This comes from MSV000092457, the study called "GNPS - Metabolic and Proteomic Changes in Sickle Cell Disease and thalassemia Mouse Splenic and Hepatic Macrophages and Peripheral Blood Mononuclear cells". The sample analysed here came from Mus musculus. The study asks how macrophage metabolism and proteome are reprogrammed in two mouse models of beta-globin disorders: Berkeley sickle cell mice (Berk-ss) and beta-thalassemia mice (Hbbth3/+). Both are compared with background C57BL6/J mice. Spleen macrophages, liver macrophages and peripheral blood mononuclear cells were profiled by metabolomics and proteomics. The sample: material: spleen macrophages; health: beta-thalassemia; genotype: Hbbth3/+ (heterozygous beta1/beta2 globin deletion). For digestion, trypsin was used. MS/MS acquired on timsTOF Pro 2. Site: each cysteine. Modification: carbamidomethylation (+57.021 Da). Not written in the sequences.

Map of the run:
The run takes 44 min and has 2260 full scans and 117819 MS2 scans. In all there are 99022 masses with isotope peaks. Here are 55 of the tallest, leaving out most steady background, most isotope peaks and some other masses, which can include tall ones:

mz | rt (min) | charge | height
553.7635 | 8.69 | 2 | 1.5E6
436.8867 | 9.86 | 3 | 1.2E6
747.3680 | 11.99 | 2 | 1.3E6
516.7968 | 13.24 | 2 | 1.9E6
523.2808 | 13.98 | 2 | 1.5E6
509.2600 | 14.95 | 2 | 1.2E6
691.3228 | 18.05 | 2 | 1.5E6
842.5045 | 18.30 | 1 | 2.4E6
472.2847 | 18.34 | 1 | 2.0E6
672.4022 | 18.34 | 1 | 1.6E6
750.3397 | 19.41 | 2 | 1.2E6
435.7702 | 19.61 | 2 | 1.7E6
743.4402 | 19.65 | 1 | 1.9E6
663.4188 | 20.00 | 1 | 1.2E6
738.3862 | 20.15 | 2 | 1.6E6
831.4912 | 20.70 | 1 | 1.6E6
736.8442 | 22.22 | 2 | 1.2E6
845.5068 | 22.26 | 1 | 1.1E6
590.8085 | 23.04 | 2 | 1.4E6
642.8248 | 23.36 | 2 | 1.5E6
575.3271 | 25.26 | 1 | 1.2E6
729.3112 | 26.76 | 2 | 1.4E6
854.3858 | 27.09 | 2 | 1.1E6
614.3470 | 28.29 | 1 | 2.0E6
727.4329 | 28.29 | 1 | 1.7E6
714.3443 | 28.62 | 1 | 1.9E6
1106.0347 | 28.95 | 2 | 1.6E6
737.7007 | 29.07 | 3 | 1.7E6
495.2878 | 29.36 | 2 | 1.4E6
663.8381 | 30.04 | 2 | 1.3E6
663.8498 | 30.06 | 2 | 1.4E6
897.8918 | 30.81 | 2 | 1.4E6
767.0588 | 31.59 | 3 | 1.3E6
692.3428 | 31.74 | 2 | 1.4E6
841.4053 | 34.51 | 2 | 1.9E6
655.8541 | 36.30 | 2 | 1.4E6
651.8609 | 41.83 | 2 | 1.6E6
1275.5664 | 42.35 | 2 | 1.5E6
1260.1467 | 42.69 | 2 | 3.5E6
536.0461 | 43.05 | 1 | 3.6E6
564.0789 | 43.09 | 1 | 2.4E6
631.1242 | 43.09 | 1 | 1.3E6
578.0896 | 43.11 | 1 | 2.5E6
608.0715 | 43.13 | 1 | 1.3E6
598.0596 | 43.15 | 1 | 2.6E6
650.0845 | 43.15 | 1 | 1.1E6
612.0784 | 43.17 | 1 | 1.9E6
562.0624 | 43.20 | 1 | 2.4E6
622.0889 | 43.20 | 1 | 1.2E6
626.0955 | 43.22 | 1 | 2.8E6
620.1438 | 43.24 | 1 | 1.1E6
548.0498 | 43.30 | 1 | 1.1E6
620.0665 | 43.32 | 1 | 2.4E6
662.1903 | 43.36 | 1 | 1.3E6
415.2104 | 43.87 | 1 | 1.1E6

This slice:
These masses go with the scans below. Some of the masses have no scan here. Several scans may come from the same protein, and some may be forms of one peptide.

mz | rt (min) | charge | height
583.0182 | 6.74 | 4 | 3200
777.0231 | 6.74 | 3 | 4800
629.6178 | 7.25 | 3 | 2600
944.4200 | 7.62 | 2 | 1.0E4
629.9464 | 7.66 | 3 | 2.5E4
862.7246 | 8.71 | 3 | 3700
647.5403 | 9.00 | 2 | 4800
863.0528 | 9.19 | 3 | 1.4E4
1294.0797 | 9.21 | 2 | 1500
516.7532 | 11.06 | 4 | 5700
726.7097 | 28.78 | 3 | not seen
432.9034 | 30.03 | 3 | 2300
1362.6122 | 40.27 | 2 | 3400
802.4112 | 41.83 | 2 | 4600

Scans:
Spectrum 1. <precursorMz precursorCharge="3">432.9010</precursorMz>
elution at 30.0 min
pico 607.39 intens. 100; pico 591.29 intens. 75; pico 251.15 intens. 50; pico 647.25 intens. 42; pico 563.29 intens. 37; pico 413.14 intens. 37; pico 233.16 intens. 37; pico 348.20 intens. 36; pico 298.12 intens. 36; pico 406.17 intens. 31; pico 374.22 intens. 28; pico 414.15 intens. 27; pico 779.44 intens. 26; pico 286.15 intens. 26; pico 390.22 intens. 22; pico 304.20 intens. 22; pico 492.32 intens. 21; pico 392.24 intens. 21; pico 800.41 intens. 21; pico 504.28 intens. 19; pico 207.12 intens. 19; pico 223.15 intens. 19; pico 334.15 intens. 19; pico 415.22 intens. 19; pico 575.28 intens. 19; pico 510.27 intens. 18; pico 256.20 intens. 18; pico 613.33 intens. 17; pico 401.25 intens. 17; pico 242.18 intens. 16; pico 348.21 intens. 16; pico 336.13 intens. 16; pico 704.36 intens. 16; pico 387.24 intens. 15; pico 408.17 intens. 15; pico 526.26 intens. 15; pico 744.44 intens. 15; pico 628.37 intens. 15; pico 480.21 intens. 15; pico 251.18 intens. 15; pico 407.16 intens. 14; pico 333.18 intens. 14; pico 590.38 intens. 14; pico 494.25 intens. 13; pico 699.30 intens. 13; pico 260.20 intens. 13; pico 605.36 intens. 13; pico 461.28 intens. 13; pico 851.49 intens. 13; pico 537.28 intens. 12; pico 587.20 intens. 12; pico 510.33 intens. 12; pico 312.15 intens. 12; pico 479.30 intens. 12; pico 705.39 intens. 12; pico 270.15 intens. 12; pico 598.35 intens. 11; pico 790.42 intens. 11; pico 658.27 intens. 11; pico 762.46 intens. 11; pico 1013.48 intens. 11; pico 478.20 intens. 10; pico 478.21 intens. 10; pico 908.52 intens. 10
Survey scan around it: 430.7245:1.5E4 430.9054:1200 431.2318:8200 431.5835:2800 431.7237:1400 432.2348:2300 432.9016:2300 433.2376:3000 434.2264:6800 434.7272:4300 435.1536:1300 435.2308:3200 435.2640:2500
What each peak is: 233.16 a2 | 304.20 y5^2 | 390.22 y7^2 | 510.27 y9-17^2 | 510.33 y4 | 607.39 y5 | 705.39 y6-17 | 779.44 y7
Best hit: LFWAGDPHLIK
Posterior probability: 0.85
Close rivals: none close

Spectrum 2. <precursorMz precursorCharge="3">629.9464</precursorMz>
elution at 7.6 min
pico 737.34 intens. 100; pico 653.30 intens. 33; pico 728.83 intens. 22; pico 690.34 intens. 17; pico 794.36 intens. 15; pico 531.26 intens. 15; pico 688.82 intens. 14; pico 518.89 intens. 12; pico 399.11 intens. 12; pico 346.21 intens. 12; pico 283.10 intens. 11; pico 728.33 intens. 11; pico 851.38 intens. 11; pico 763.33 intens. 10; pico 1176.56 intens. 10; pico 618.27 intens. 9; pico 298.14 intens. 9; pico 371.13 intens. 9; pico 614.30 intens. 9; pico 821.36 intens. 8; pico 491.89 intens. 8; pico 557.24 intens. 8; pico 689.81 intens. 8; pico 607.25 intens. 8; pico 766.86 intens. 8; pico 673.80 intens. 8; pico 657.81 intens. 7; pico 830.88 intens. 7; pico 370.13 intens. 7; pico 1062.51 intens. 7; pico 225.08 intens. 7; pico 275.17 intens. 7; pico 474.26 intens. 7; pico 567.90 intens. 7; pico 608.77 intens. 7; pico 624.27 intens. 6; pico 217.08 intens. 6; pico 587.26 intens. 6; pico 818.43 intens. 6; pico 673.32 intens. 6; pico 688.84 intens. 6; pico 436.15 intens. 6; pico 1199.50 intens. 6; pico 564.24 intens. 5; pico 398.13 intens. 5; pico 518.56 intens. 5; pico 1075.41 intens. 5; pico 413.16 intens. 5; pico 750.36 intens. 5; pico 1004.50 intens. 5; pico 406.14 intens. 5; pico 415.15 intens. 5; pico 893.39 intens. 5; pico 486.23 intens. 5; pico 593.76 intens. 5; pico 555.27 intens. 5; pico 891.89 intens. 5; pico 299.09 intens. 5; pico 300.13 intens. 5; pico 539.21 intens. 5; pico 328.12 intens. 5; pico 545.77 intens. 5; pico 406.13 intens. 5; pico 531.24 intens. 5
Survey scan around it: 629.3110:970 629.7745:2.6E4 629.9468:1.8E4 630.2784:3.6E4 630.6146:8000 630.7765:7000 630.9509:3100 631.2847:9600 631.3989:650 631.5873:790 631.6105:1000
What each peak is: 275.17 y2 | 283.10 b3-18 | 298.14 internal-PAE | 346.21 y3 | 398.13 b4-17 | 415.15 b4 | 474.26 y4 | 531.26 y10^2 | 624.27 precursor-17^3 | 653.30 y12^2 | 673.32 y6-17 | 688.82 y13^2 | 690.34 y6 | 728.33 y14-18^2 | 728.83 y14-17^2 | 737.34 y14^2 | 794.36 y15^2 | 818.43 y7 | 851.38 y16^2 | 1004.50 y9 | 1176.56 y11
Best hit: DANNPAEN(+0.98)GDAKTDQAQK
Posterior probability: 0.98
Close rivals: none close

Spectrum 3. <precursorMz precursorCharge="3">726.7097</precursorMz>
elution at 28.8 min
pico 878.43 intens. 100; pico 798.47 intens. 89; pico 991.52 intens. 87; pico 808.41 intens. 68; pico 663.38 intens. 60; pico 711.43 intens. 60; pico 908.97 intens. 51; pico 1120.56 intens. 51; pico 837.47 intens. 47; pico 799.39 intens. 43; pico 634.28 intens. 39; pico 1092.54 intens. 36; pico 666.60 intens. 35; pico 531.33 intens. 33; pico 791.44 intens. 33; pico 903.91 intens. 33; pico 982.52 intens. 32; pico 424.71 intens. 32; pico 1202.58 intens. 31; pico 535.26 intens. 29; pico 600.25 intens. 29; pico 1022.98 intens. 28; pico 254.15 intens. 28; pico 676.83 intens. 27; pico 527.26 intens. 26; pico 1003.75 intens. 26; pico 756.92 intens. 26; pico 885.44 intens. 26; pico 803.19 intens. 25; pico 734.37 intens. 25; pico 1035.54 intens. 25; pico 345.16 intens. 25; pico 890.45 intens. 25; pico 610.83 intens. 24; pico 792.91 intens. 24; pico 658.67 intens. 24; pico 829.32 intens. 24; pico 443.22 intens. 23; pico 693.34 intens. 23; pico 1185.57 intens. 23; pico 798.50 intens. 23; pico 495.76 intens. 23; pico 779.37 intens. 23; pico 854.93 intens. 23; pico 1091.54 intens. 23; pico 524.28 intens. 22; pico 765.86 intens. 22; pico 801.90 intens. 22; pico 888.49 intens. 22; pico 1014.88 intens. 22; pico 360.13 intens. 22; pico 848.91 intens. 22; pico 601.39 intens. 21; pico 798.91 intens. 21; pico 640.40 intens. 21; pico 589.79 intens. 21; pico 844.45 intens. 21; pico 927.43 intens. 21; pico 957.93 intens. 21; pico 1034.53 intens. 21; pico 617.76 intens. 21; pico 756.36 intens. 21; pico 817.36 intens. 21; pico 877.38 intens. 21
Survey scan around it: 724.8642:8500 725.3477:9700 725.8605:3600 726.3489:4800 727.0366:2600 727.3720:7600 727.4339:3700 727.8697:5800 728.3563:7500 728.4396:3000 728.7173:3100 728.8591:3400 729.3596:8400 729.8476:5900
What each peak is: 634.28 b11^2 | 640.40 y6 | 711.43 y7 | 798.47 y8 | 844.45 y16^2 | 908.97 y17^2 | 982.52 y18^2
Best hit: VN(+0.98)FEIHPEGENISASPLPVK
Posterior probability: 0.70
Close rivals: VNFEIHPEGENISASPLPVK as its M+1 isotope (prob. 0.15)
A deamidated peptide is hard to tell from a heavier isotope of the unmodified one.

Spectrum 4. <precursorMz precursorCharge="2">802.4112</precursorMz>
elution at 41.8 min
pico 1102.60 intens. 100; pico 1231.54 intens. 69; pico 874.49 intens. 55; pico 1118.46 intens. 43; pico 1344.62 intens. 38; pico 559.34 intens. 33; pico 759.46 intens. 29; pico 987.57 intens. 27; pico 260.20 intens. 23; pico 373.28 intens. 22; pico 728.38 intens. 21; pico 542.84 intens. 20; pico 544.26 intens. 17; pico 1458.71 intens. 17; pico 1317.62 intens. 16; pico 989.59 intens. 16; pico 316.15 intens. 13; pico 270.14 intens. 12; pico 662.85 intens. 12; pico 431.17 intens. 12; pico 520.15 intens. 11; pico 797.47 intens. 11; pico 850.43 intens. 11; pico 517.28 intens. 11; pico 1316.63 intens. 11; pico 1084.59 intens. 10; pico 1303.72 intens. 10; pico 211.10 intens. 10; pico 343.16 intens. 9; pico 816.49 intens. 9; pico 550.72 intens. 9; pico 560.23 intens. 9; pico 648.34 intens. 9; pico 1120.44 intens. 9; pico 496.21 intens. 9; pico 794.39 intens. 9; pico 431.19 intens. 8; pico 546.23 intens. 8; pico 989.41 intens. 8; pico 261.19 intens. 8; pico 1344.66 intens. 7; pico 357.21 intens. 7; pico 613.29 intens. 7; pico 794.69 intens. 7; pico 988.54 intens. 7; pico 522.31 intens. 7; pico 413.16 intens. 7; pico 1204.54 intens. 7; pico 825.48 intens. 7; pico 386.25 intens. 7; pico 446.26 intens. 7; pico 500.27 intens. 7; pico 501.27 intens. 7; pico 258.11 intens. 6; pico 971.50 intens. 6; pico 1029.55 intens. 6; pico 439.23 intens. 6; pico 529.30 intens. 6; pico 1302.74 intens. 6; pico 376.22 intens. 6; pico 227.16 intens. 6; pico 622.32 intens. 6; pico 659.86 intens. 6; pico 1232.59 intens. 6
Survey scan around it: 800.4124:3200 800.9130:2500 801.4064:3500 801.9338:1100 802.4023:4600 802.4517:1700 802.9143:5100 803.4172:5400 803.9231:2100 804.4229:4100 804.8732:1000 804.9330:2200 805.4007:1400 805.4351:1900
What each peak is: 260.20 y2 | 373.28 y3 | 520.15 b4 | 542.84 y9^2 | 550.72 b9-18^2 | 797.47 y7-18 | 989.41 b8 | 1118.46 b9 | 1231.54 b10 | 1316.63 a11 | 1317.62 a11 13C | 1344.62 b11
Best hit: CFN(-17.03)DLRAEELLLK
Posterior probability: 0.40
Close rivals: none close

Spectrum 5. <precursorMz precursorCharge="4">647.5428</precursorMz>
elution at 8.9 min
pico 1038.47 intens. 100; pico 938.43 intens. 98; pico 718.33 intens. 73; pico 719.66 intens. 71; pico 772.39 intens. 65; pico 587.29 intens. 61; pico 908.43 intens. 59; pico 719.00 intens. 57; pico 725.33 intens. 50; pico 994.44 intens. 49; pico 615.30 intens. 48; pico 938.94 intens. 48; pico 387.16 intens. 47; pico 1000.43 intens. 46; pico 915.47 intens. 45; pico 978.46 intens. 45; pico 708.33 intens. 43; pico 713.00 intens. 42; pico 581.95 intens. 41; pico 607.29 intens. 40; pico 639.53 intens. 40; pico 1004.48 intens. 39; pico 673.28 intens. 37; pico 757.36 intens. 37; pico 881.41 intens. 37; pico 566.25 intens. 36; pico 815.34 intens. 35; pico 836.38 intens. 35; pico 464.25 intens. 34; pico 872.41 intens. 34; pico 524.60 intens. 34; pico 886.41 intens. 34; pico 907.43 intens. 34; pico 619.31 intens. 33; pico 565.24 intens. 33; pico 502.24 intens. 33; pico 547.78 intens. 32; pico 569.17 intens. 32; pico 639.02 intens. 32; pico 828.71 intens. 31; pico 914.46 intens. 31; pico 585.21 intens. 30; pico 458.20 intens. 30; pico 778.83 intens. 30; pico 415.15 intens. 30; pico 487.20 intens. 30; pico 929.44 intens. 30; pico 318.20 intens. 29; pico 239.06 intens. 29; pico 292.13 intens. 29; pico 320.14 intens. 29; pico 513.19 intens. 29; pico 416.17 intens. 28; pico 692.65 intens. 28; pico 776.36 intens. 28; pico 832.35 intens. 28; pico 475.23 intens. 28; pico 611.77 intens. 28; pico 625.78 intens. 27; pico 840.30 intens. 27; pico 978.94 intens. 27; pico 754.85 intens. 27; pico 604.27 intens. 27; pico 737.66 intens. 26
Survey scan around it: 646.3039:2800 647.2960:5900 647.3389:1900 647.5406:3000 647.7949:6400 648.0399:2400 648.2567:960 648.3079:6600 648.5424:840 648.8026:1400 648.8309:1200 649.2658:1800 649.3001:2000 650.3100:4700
What each peak is: 415.15 b4 | 416.17 internal-TDQA | 585.21 internal-PAEN(+0.98)GD | 587.29 y12^2 | 692.65 y21^3 | 718.33 y8 | 872.41 y18-17^2 | 938.43 y19^2 | 994.44 y20-17^2 | 1038.47 y21^2
Best hit: DANNPAEN(+0.98)GDAKTDQAQKAEGAGDAK
Posterior probability: 0.40
Close rivals: DANNPAENGDAKTDQ(+0.98)AQKAEGAGDAK (prob. 0.05); DANNPAENGDAKTDQAQ(+0.98)KAEGAGDAK (prob. 0.05)
The fragments leave the site open.

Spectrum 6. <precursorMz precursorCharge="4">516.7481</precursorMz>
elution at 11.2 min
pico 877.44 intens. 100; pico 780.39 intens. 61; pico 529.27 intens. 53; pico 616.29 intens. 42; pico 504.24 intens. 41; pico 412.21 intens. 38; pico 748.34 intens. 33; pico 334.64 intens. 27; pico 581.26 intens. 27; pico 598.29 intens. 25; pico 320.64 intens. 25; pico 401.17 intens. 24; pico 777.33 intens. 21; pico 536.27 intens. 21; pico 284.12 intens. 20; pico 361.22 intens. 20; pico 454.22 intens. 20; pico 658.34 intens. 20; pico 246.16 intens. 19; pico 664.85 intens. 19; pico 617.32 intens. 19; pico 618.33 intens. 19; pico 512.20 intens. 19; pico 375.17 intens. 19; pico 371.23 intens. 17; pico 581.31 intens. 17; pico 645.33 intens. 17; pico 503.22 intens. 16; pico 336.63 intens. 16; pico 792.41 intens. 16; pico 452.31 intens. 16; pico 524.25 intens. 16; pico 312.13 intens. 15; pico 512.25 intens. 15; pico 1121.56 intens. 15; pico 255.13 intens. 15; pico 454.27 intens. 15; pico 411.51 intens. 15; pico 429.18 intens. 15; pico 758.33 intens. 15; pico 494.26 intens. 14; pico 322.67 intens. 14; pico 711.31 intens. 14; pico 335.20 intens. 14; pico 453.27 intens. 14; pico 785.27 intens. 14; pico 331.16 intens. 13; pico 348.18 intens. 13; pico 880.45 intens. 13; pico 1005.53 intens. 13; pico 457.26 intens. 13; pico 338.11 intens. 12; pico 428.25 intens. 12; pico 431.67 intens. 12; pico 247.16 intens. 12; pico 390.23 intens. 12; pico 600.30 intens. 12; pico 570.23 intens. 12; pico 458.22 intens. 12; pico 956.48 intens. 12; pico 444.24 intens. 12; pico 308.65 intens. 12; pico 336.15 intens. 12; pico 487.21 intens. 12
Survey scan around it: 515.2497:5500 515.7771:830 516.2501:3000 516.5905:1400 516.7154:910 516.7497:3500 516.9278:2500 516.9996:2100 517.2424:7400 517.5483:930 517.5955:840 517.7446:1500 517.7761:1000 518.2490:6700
What each peak is: 246.16 y2 | 284.12 internal-PAD | 336.15 b5-18^2 | 487.21 y4-17 | 504.24 y4 | 512.25 precursor-18^4 | 529.27 b4 | 600.30 y5-17 | 617.32 y5 | 758.33 b6-18 | 780.39 y6 | 877.44 y7 | 1005.53 y8
Best hit: KREDCSPADKPYIEEAR
Posterior probability: 0.90
Close rivals: none close

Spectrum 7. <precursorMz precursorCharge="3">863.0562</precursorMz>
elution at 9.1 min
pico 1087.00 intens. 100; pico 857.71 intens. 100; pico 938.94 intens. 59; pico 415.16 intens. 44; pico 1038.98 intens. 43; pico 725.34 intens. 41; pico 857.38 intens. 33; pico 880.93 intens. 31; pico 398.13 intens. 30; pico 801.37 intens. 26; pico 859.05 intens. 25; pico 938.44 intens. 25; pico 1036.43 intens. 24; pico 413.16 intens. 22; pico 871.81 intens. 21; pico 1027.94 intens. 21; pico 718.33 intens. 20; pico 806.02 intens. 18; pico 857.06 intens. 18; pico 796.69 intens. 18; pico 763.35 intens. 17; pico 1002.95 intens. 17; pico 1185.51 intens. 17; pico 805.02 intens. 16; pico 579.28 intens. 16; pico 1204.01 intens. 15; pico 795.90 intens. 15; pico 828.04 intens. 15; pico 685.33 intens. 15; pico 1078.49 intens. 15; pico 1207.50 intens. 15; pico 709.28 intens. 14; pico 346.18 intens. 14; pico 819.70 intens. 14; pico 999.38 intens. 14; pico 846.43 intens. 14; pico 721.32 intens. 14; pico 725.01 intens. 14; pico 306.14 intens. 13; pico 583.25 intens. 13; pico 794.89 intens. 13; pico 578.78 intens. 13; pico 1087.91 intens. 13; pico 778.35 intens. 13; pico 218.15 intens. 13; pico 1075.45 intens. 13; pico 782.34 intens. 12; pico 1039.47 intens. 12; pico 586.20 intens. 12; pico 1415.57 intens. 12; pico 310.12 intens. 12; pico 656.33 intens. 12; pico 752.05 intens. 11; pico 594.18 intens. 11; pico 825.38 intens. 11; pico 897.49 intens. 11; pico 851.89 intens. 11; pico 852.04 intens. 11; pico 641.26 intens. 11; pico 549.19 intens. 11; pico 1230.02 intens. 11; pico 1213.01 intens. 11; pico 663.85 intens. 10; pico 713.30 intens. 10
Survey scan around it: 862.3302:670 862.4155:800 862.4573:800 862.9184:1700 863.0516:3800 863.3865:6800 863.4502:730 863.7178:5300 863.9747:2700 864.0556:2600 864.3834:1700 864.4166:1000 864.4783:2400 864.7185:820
Against scan 2, the neutral mass is about 699.33 Da heavier. Shared peaks include scan 2's b4. Shifted by that mass, divided by the ion's charge: scan 2's y10^2 to 880.93 (y18^2 here), y12^2 to 1002.95 (y20^2 here), y14^2 to 1087.00 (y22^2 here).
What each peak is: 218.15 y2 | 398.13 b4-17 | 413.16 internal-PAEN(+0.98) | 415.16 b4 | 578.78 y12-17^2 | 579.28 y12-17^2 13C | 583.25 b6 | 718.33 y8 | 794.89 y16^2 | 846.43 y9 | 857.06 precursor-18^3 | 857.38 precursor-17^3 | 880.93 y18^2 | 938.44 y19^2 | 999.38 b10 | 1002.95 y20^2 | 1078.49 y22-17^2 | 1087.00 y22^2 | 1185.51 b24^2
Best hit: DANNPAEN(+0.98)GDAKTDQAQKAEGAGDAK
Posterior probability: 0.85
Close rivals: none close

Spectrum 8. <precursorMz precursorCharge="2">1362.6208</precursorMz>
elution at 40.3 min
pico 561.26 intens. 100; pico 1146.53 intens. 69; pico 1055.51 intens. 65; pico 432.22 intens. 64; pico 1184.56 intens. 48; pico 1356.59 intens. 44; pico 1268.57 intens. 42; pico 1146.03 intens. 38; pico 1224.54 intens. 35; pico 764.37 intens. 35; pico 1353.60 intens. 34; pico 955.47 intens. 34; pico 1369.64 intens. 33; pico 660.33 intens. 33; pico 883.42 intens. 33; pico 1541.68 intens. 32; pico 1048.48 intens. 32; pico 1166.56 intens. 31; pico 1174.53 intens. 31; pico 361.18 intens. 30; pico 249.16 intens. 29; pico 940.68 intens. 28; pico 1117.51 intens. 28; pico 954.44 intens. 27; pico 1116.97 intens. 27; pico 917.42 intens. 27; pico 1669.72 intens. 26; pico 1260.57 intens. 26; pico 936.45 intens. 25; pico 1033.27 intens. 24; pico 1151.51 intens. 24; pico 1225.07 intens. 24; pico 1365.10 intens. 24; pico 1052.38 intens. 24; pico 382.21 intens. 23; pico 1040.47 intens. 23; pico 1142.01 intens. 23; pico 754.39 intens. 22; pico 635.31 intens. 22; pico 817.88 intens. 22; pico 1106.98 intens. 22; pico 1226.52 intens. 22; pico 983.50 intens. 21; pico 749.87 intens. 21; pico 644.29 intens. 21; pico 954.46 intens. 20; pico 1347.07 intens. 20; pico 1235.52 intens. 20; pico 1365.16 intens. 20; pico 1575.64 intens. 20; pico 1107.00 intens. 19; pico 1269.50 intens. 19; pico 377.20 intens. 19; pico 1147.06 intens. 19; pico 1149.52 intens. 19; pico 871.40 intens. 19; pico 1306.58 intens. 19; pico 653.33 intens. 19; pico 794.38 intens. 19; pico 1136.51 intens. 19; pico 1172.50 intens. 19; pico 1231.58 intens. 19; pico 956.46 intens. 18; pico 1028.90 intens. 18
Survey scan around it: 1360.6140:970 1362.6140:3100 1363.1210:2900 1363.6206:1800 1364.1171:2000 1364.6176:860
What each peak is: 249.16 a2 | 361.18 y3 | 432.22 y4 | 561.26 y5 | 635.31 b6-18 | 653.33 b6 | 660.33 y6 | 764.37 b7-18 | 883.42 b8 | 917.42 y9 | 936.45 b9-18 | 954.46 b9 | 1048.48 y10 | 1055.51 b10 | 1106.98 y21-17^2 | 1142.01 y22-18^2 | 1166.56 b11-17 | 1224.54 y23^2 | 1268.57 y12 | 1353.60 precursor-18^2 | 1369.64 b12 | 1541.68 y14 | 1669.72 y15
Best hit: IYFAGTETATQWSGYMEGAVEAGER
Posterior probability: 0.99
Close rivals: none close

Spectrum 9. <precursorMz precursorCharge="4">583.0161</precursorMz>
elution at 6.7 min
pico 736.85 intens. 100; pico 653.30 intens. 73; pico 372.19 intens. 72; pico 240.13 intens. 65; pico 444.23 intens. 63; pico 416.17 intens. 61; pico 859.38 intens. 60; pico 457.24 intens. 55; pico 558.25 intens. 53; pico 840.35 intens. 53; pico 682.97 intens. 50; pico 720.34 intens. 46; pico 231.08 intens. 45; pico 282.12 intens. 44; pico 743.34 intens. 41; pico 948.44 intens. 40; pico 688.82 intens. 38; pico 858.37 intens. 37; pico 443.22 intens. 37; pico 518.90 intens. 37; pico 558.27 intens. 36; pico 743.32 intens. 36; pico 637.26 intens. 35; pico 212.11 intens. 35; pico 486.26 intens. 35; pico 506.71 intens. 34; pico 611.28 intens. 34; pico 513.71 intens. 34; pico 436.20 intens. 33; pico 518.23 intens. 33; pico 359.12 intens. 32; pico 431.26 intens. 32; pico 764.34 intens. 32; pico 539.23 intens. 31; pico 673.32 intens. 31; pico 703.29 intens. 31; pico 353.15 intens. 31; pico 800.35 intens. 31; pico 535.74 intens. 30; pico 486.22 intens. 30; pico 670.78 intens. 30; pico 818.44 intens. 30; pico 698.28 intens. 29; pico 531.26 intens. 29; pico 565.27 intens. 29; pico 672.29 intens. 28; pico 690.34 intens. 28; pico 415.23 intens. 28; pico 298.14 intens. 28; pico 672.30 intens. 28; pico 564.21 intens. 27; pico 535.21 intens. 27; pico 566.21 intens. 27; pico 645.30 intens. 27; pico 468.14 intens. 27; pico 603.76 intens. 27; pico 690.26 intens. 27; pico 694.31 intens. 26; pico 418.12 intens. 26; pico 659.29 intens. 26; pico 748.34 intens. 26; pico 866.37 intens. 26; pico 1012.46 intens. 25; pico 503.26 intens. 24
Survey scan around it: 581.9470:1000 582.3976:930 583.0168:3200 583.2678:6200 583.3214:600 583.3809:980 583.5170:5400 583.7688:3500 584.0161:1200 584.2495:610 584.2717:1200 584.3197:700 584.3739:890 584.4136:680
Against scan 2, the neutral mass is about 441.22 Da heavier. Recurring here: that scan's y6, y7 and y10^2.
What each peak is: 298.14 internal-PAE | 415.23 a5 | 416.17 internal-TDQA | 443.22 b5 | 457.24 y4-17 | 531.26 y10^2 | 558.25 b6 | 611.28 b7-18 | 672.30 y19^3 | 673.32 y6-17 | 690.34 y6 | 736.85 y14^2 | 743.32 b8 | 818.44 y7 | 840.35 b9-17
Best hit: ADAGKDANNPAENGDAKTDQAQK
Posterior probability: 0.90
Close rivals: none close

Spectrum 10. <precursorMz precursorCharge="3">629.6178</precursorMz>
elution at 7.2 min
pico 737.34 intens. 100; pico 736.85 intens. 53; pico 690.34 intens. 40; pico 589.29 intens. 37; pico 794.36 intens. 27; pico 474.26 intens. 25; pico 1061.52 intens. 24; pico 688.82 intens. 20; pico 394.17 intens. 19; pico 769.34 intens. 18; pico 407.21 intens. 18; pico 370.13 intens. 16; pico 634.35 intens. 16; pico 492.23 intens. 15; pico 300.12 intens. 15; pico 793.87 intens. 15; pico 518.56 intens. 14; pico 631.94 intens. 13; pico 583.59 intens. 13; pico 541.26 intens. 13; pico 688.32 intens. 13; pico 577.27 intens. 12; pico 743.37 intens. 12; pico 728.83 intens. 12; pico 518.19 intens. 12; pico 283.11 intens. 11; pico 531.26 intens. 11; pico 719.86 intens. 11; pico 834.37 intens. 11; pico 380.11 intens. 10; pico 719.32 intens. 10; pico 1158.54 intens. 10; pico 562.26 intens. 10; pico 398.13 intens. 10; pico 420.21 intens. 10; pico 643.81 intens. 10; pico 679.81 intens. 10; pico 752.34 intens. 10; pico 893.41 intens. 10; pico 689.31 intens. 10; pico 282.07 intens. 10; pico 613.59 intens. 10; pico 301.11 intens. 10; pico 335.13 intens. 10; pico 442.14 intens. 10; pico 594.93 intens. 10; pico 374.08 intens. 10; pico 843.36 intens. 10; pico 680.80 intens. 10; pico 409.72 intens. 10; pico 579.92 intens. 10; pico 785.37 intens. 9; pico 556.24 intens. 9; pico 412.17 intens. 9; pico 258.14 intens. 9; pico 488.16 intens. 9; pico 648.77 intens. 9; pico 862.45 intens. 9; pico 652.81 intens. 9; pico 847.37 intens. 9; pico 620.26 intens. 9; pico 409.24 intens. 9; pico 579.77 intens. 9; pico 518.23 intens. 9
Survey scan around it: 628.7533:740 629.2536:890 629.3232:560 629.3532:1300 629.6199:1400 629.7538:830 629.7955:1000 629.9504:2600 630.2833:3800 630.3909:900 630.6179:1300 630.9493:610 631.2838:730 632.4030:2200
Compared with scan 2, this peptide measures about 0.99 Da lighter. Recurring here: that scan's y4, y6 and y10^2. Moved by the same mass, divided by the ion's charge: scan 2's y12^2 to 652.81, y13^2 to 688.32, y14^2 to 736.85, y15^2 to 793.87.
What each peak is: 258.14 y2-17 | 283.11 b3-18 | 398.13 b4-17 | 409.72 y7^2 | 474.26 y4 | 531.26 y10^2 | 579.77 y11-17^2 | 589.29 y5 | 652.81 y12^2 | 679.81 y13-17^2 | 688.32 y13^2 | 688.82 y13^2 13C | 690.34 y6 | 736.85 y14^2 | 793.87 y15^2 | 1061.52 y10 | 1158.54 y11-17
Best hit: DANNPAENGDAKTDQAQK
Posterior probability: 0.99
Close rivals: none close

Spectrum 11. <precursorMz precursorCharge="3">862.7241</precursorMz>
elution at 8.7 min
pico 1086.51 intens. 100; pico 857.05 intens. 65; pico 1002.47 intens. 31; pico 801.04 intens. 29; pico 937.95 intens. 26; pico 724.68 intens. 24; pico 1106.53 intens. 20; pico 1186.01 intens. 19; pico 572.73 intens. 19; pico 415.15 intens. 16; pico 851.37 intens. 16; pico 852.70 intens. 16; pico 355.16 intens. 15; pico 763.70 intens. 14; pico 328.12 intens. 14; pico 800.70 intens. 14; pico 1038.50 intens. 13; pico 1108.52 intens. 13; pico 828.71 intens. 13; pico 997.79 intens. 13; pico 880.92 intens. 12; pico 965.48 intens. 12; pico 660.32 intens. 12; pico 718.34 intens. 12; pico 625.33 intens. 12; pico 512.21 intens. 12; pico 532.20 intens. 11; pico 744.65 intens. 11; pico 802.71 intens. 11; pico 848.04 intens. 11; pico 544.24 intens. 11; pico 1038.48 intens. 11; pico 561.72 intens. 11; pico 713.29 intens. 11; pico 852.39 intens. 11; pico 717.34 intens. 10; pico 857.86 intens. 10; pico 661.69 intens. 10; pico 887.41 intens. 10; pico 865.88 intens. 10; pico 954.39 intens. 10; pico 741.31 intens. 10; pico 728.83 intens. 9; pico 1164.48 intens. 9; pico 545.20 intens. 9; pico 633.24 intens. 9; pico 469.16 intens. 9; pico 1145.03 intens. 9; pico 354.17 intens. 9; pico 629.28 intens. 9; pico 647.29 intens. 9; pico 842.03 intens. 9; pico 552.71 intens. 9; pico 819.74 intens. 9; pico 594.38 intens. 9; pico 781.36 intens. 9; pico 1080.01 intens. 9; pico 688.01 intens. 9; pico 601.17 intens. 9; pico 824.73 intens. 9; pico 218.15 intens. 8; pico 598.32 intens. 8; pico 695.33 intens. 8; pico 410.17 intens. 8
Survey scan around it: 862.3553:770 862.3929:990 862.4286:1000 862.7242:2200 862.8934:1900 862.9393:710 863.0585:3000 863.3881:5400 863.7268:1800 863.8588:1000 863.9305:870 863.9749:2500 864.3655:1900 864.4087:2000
Against scan 7, the neutral mass is about 1.00 Da lighter. The peaks in common include scan 7's b4, y2, y8 and y18^2. Shifted by that mass, divided by the ion's charge: scan 7's y19^2 to 937.95, y20^2 to 1002.47, y22^2 to 1086.51.
What each peak is: 218.15 y2 | 415.15 b4 | 512.21 b5 | 629.28 y7-18 | 695.33 y14^2 | 718.34 y8 | 800.70 y24^3 | 857.05 precursor-17^3 | 880.92 y18^2 | 937.95 y19^2 | 1002.47 y20^2 | 1086.51 y22^2
Best hit: DANNPAENGDAKTDQAQKAEGAGDAK
Posterior probability: 0.90
Close rivals: none close

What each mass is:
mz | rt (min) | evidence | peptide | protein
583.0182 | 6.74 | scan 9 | ADAGKDANNPAENGDAKTDQAQK | Hmgn2
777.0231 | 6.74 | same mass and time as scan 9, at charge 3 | ADAGKDANNPAENGDAKTDQAQK | Hmgn2
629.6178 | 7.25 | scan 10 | DANNPAENGDAKTDQAQK | Hmgn2
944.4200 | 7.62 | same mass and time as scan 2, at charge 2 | DANNPAEN(+0.98)GDAKTDQAQK | Hmgn2
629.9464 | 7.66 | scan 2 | DANNPAEN(+0.98)GDAKTDQAQK | Hmgn2
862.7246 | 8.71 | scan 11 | DANNPAENGDAKTDQAQKAEGAGDAK | Hmgn2
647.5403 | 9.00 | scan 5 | DANNPAEN(+0.98)GDAKTDQAQKAEGAGDAK (only a guess) | Hmgn2, if the peptide is right
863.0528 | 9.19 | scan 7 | DANNPAEN(+0.98)GDAKTDQAQKAEGAGDAK | Hmgn2
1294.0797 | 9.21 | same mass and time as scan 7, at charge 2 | DANNPAEN(+0.98)GDAKTDQAQKAEGAGDAK | Hmgn2
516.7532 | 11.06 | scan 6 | KREDCSPADKPYIEEAR | Cmbl
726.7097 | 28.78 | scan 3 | VN(+0.98)FEIHPEGENISASPLPVK (uncertain) | Nbas
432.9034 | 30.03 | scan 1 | LFWAGDPHLIK | Nbas
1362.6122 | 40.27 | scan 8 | IYFAGTETATQWSGYMEGAVEAGER | Maoa
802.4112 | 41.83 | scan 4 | CFN(-17.03)DLRAEELLLK (only a guess) | Casp6, if the peptide is right

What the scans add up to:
- Scans 1 and 3: 2 peptides of Neuroblastoma amplified sequence (Nbas, E9Q411). These scans cover residues 1368-1387 and 1839-1849 of its 2356 residues.
- Scans 2, 7, 9, 10 and 11: 3 peptides of Non-histone chromosomal protein HMG-17 (Hmgn2, P09602). These scans cover residues 60-90 of its 90 residues. Scan 5 may belong here too.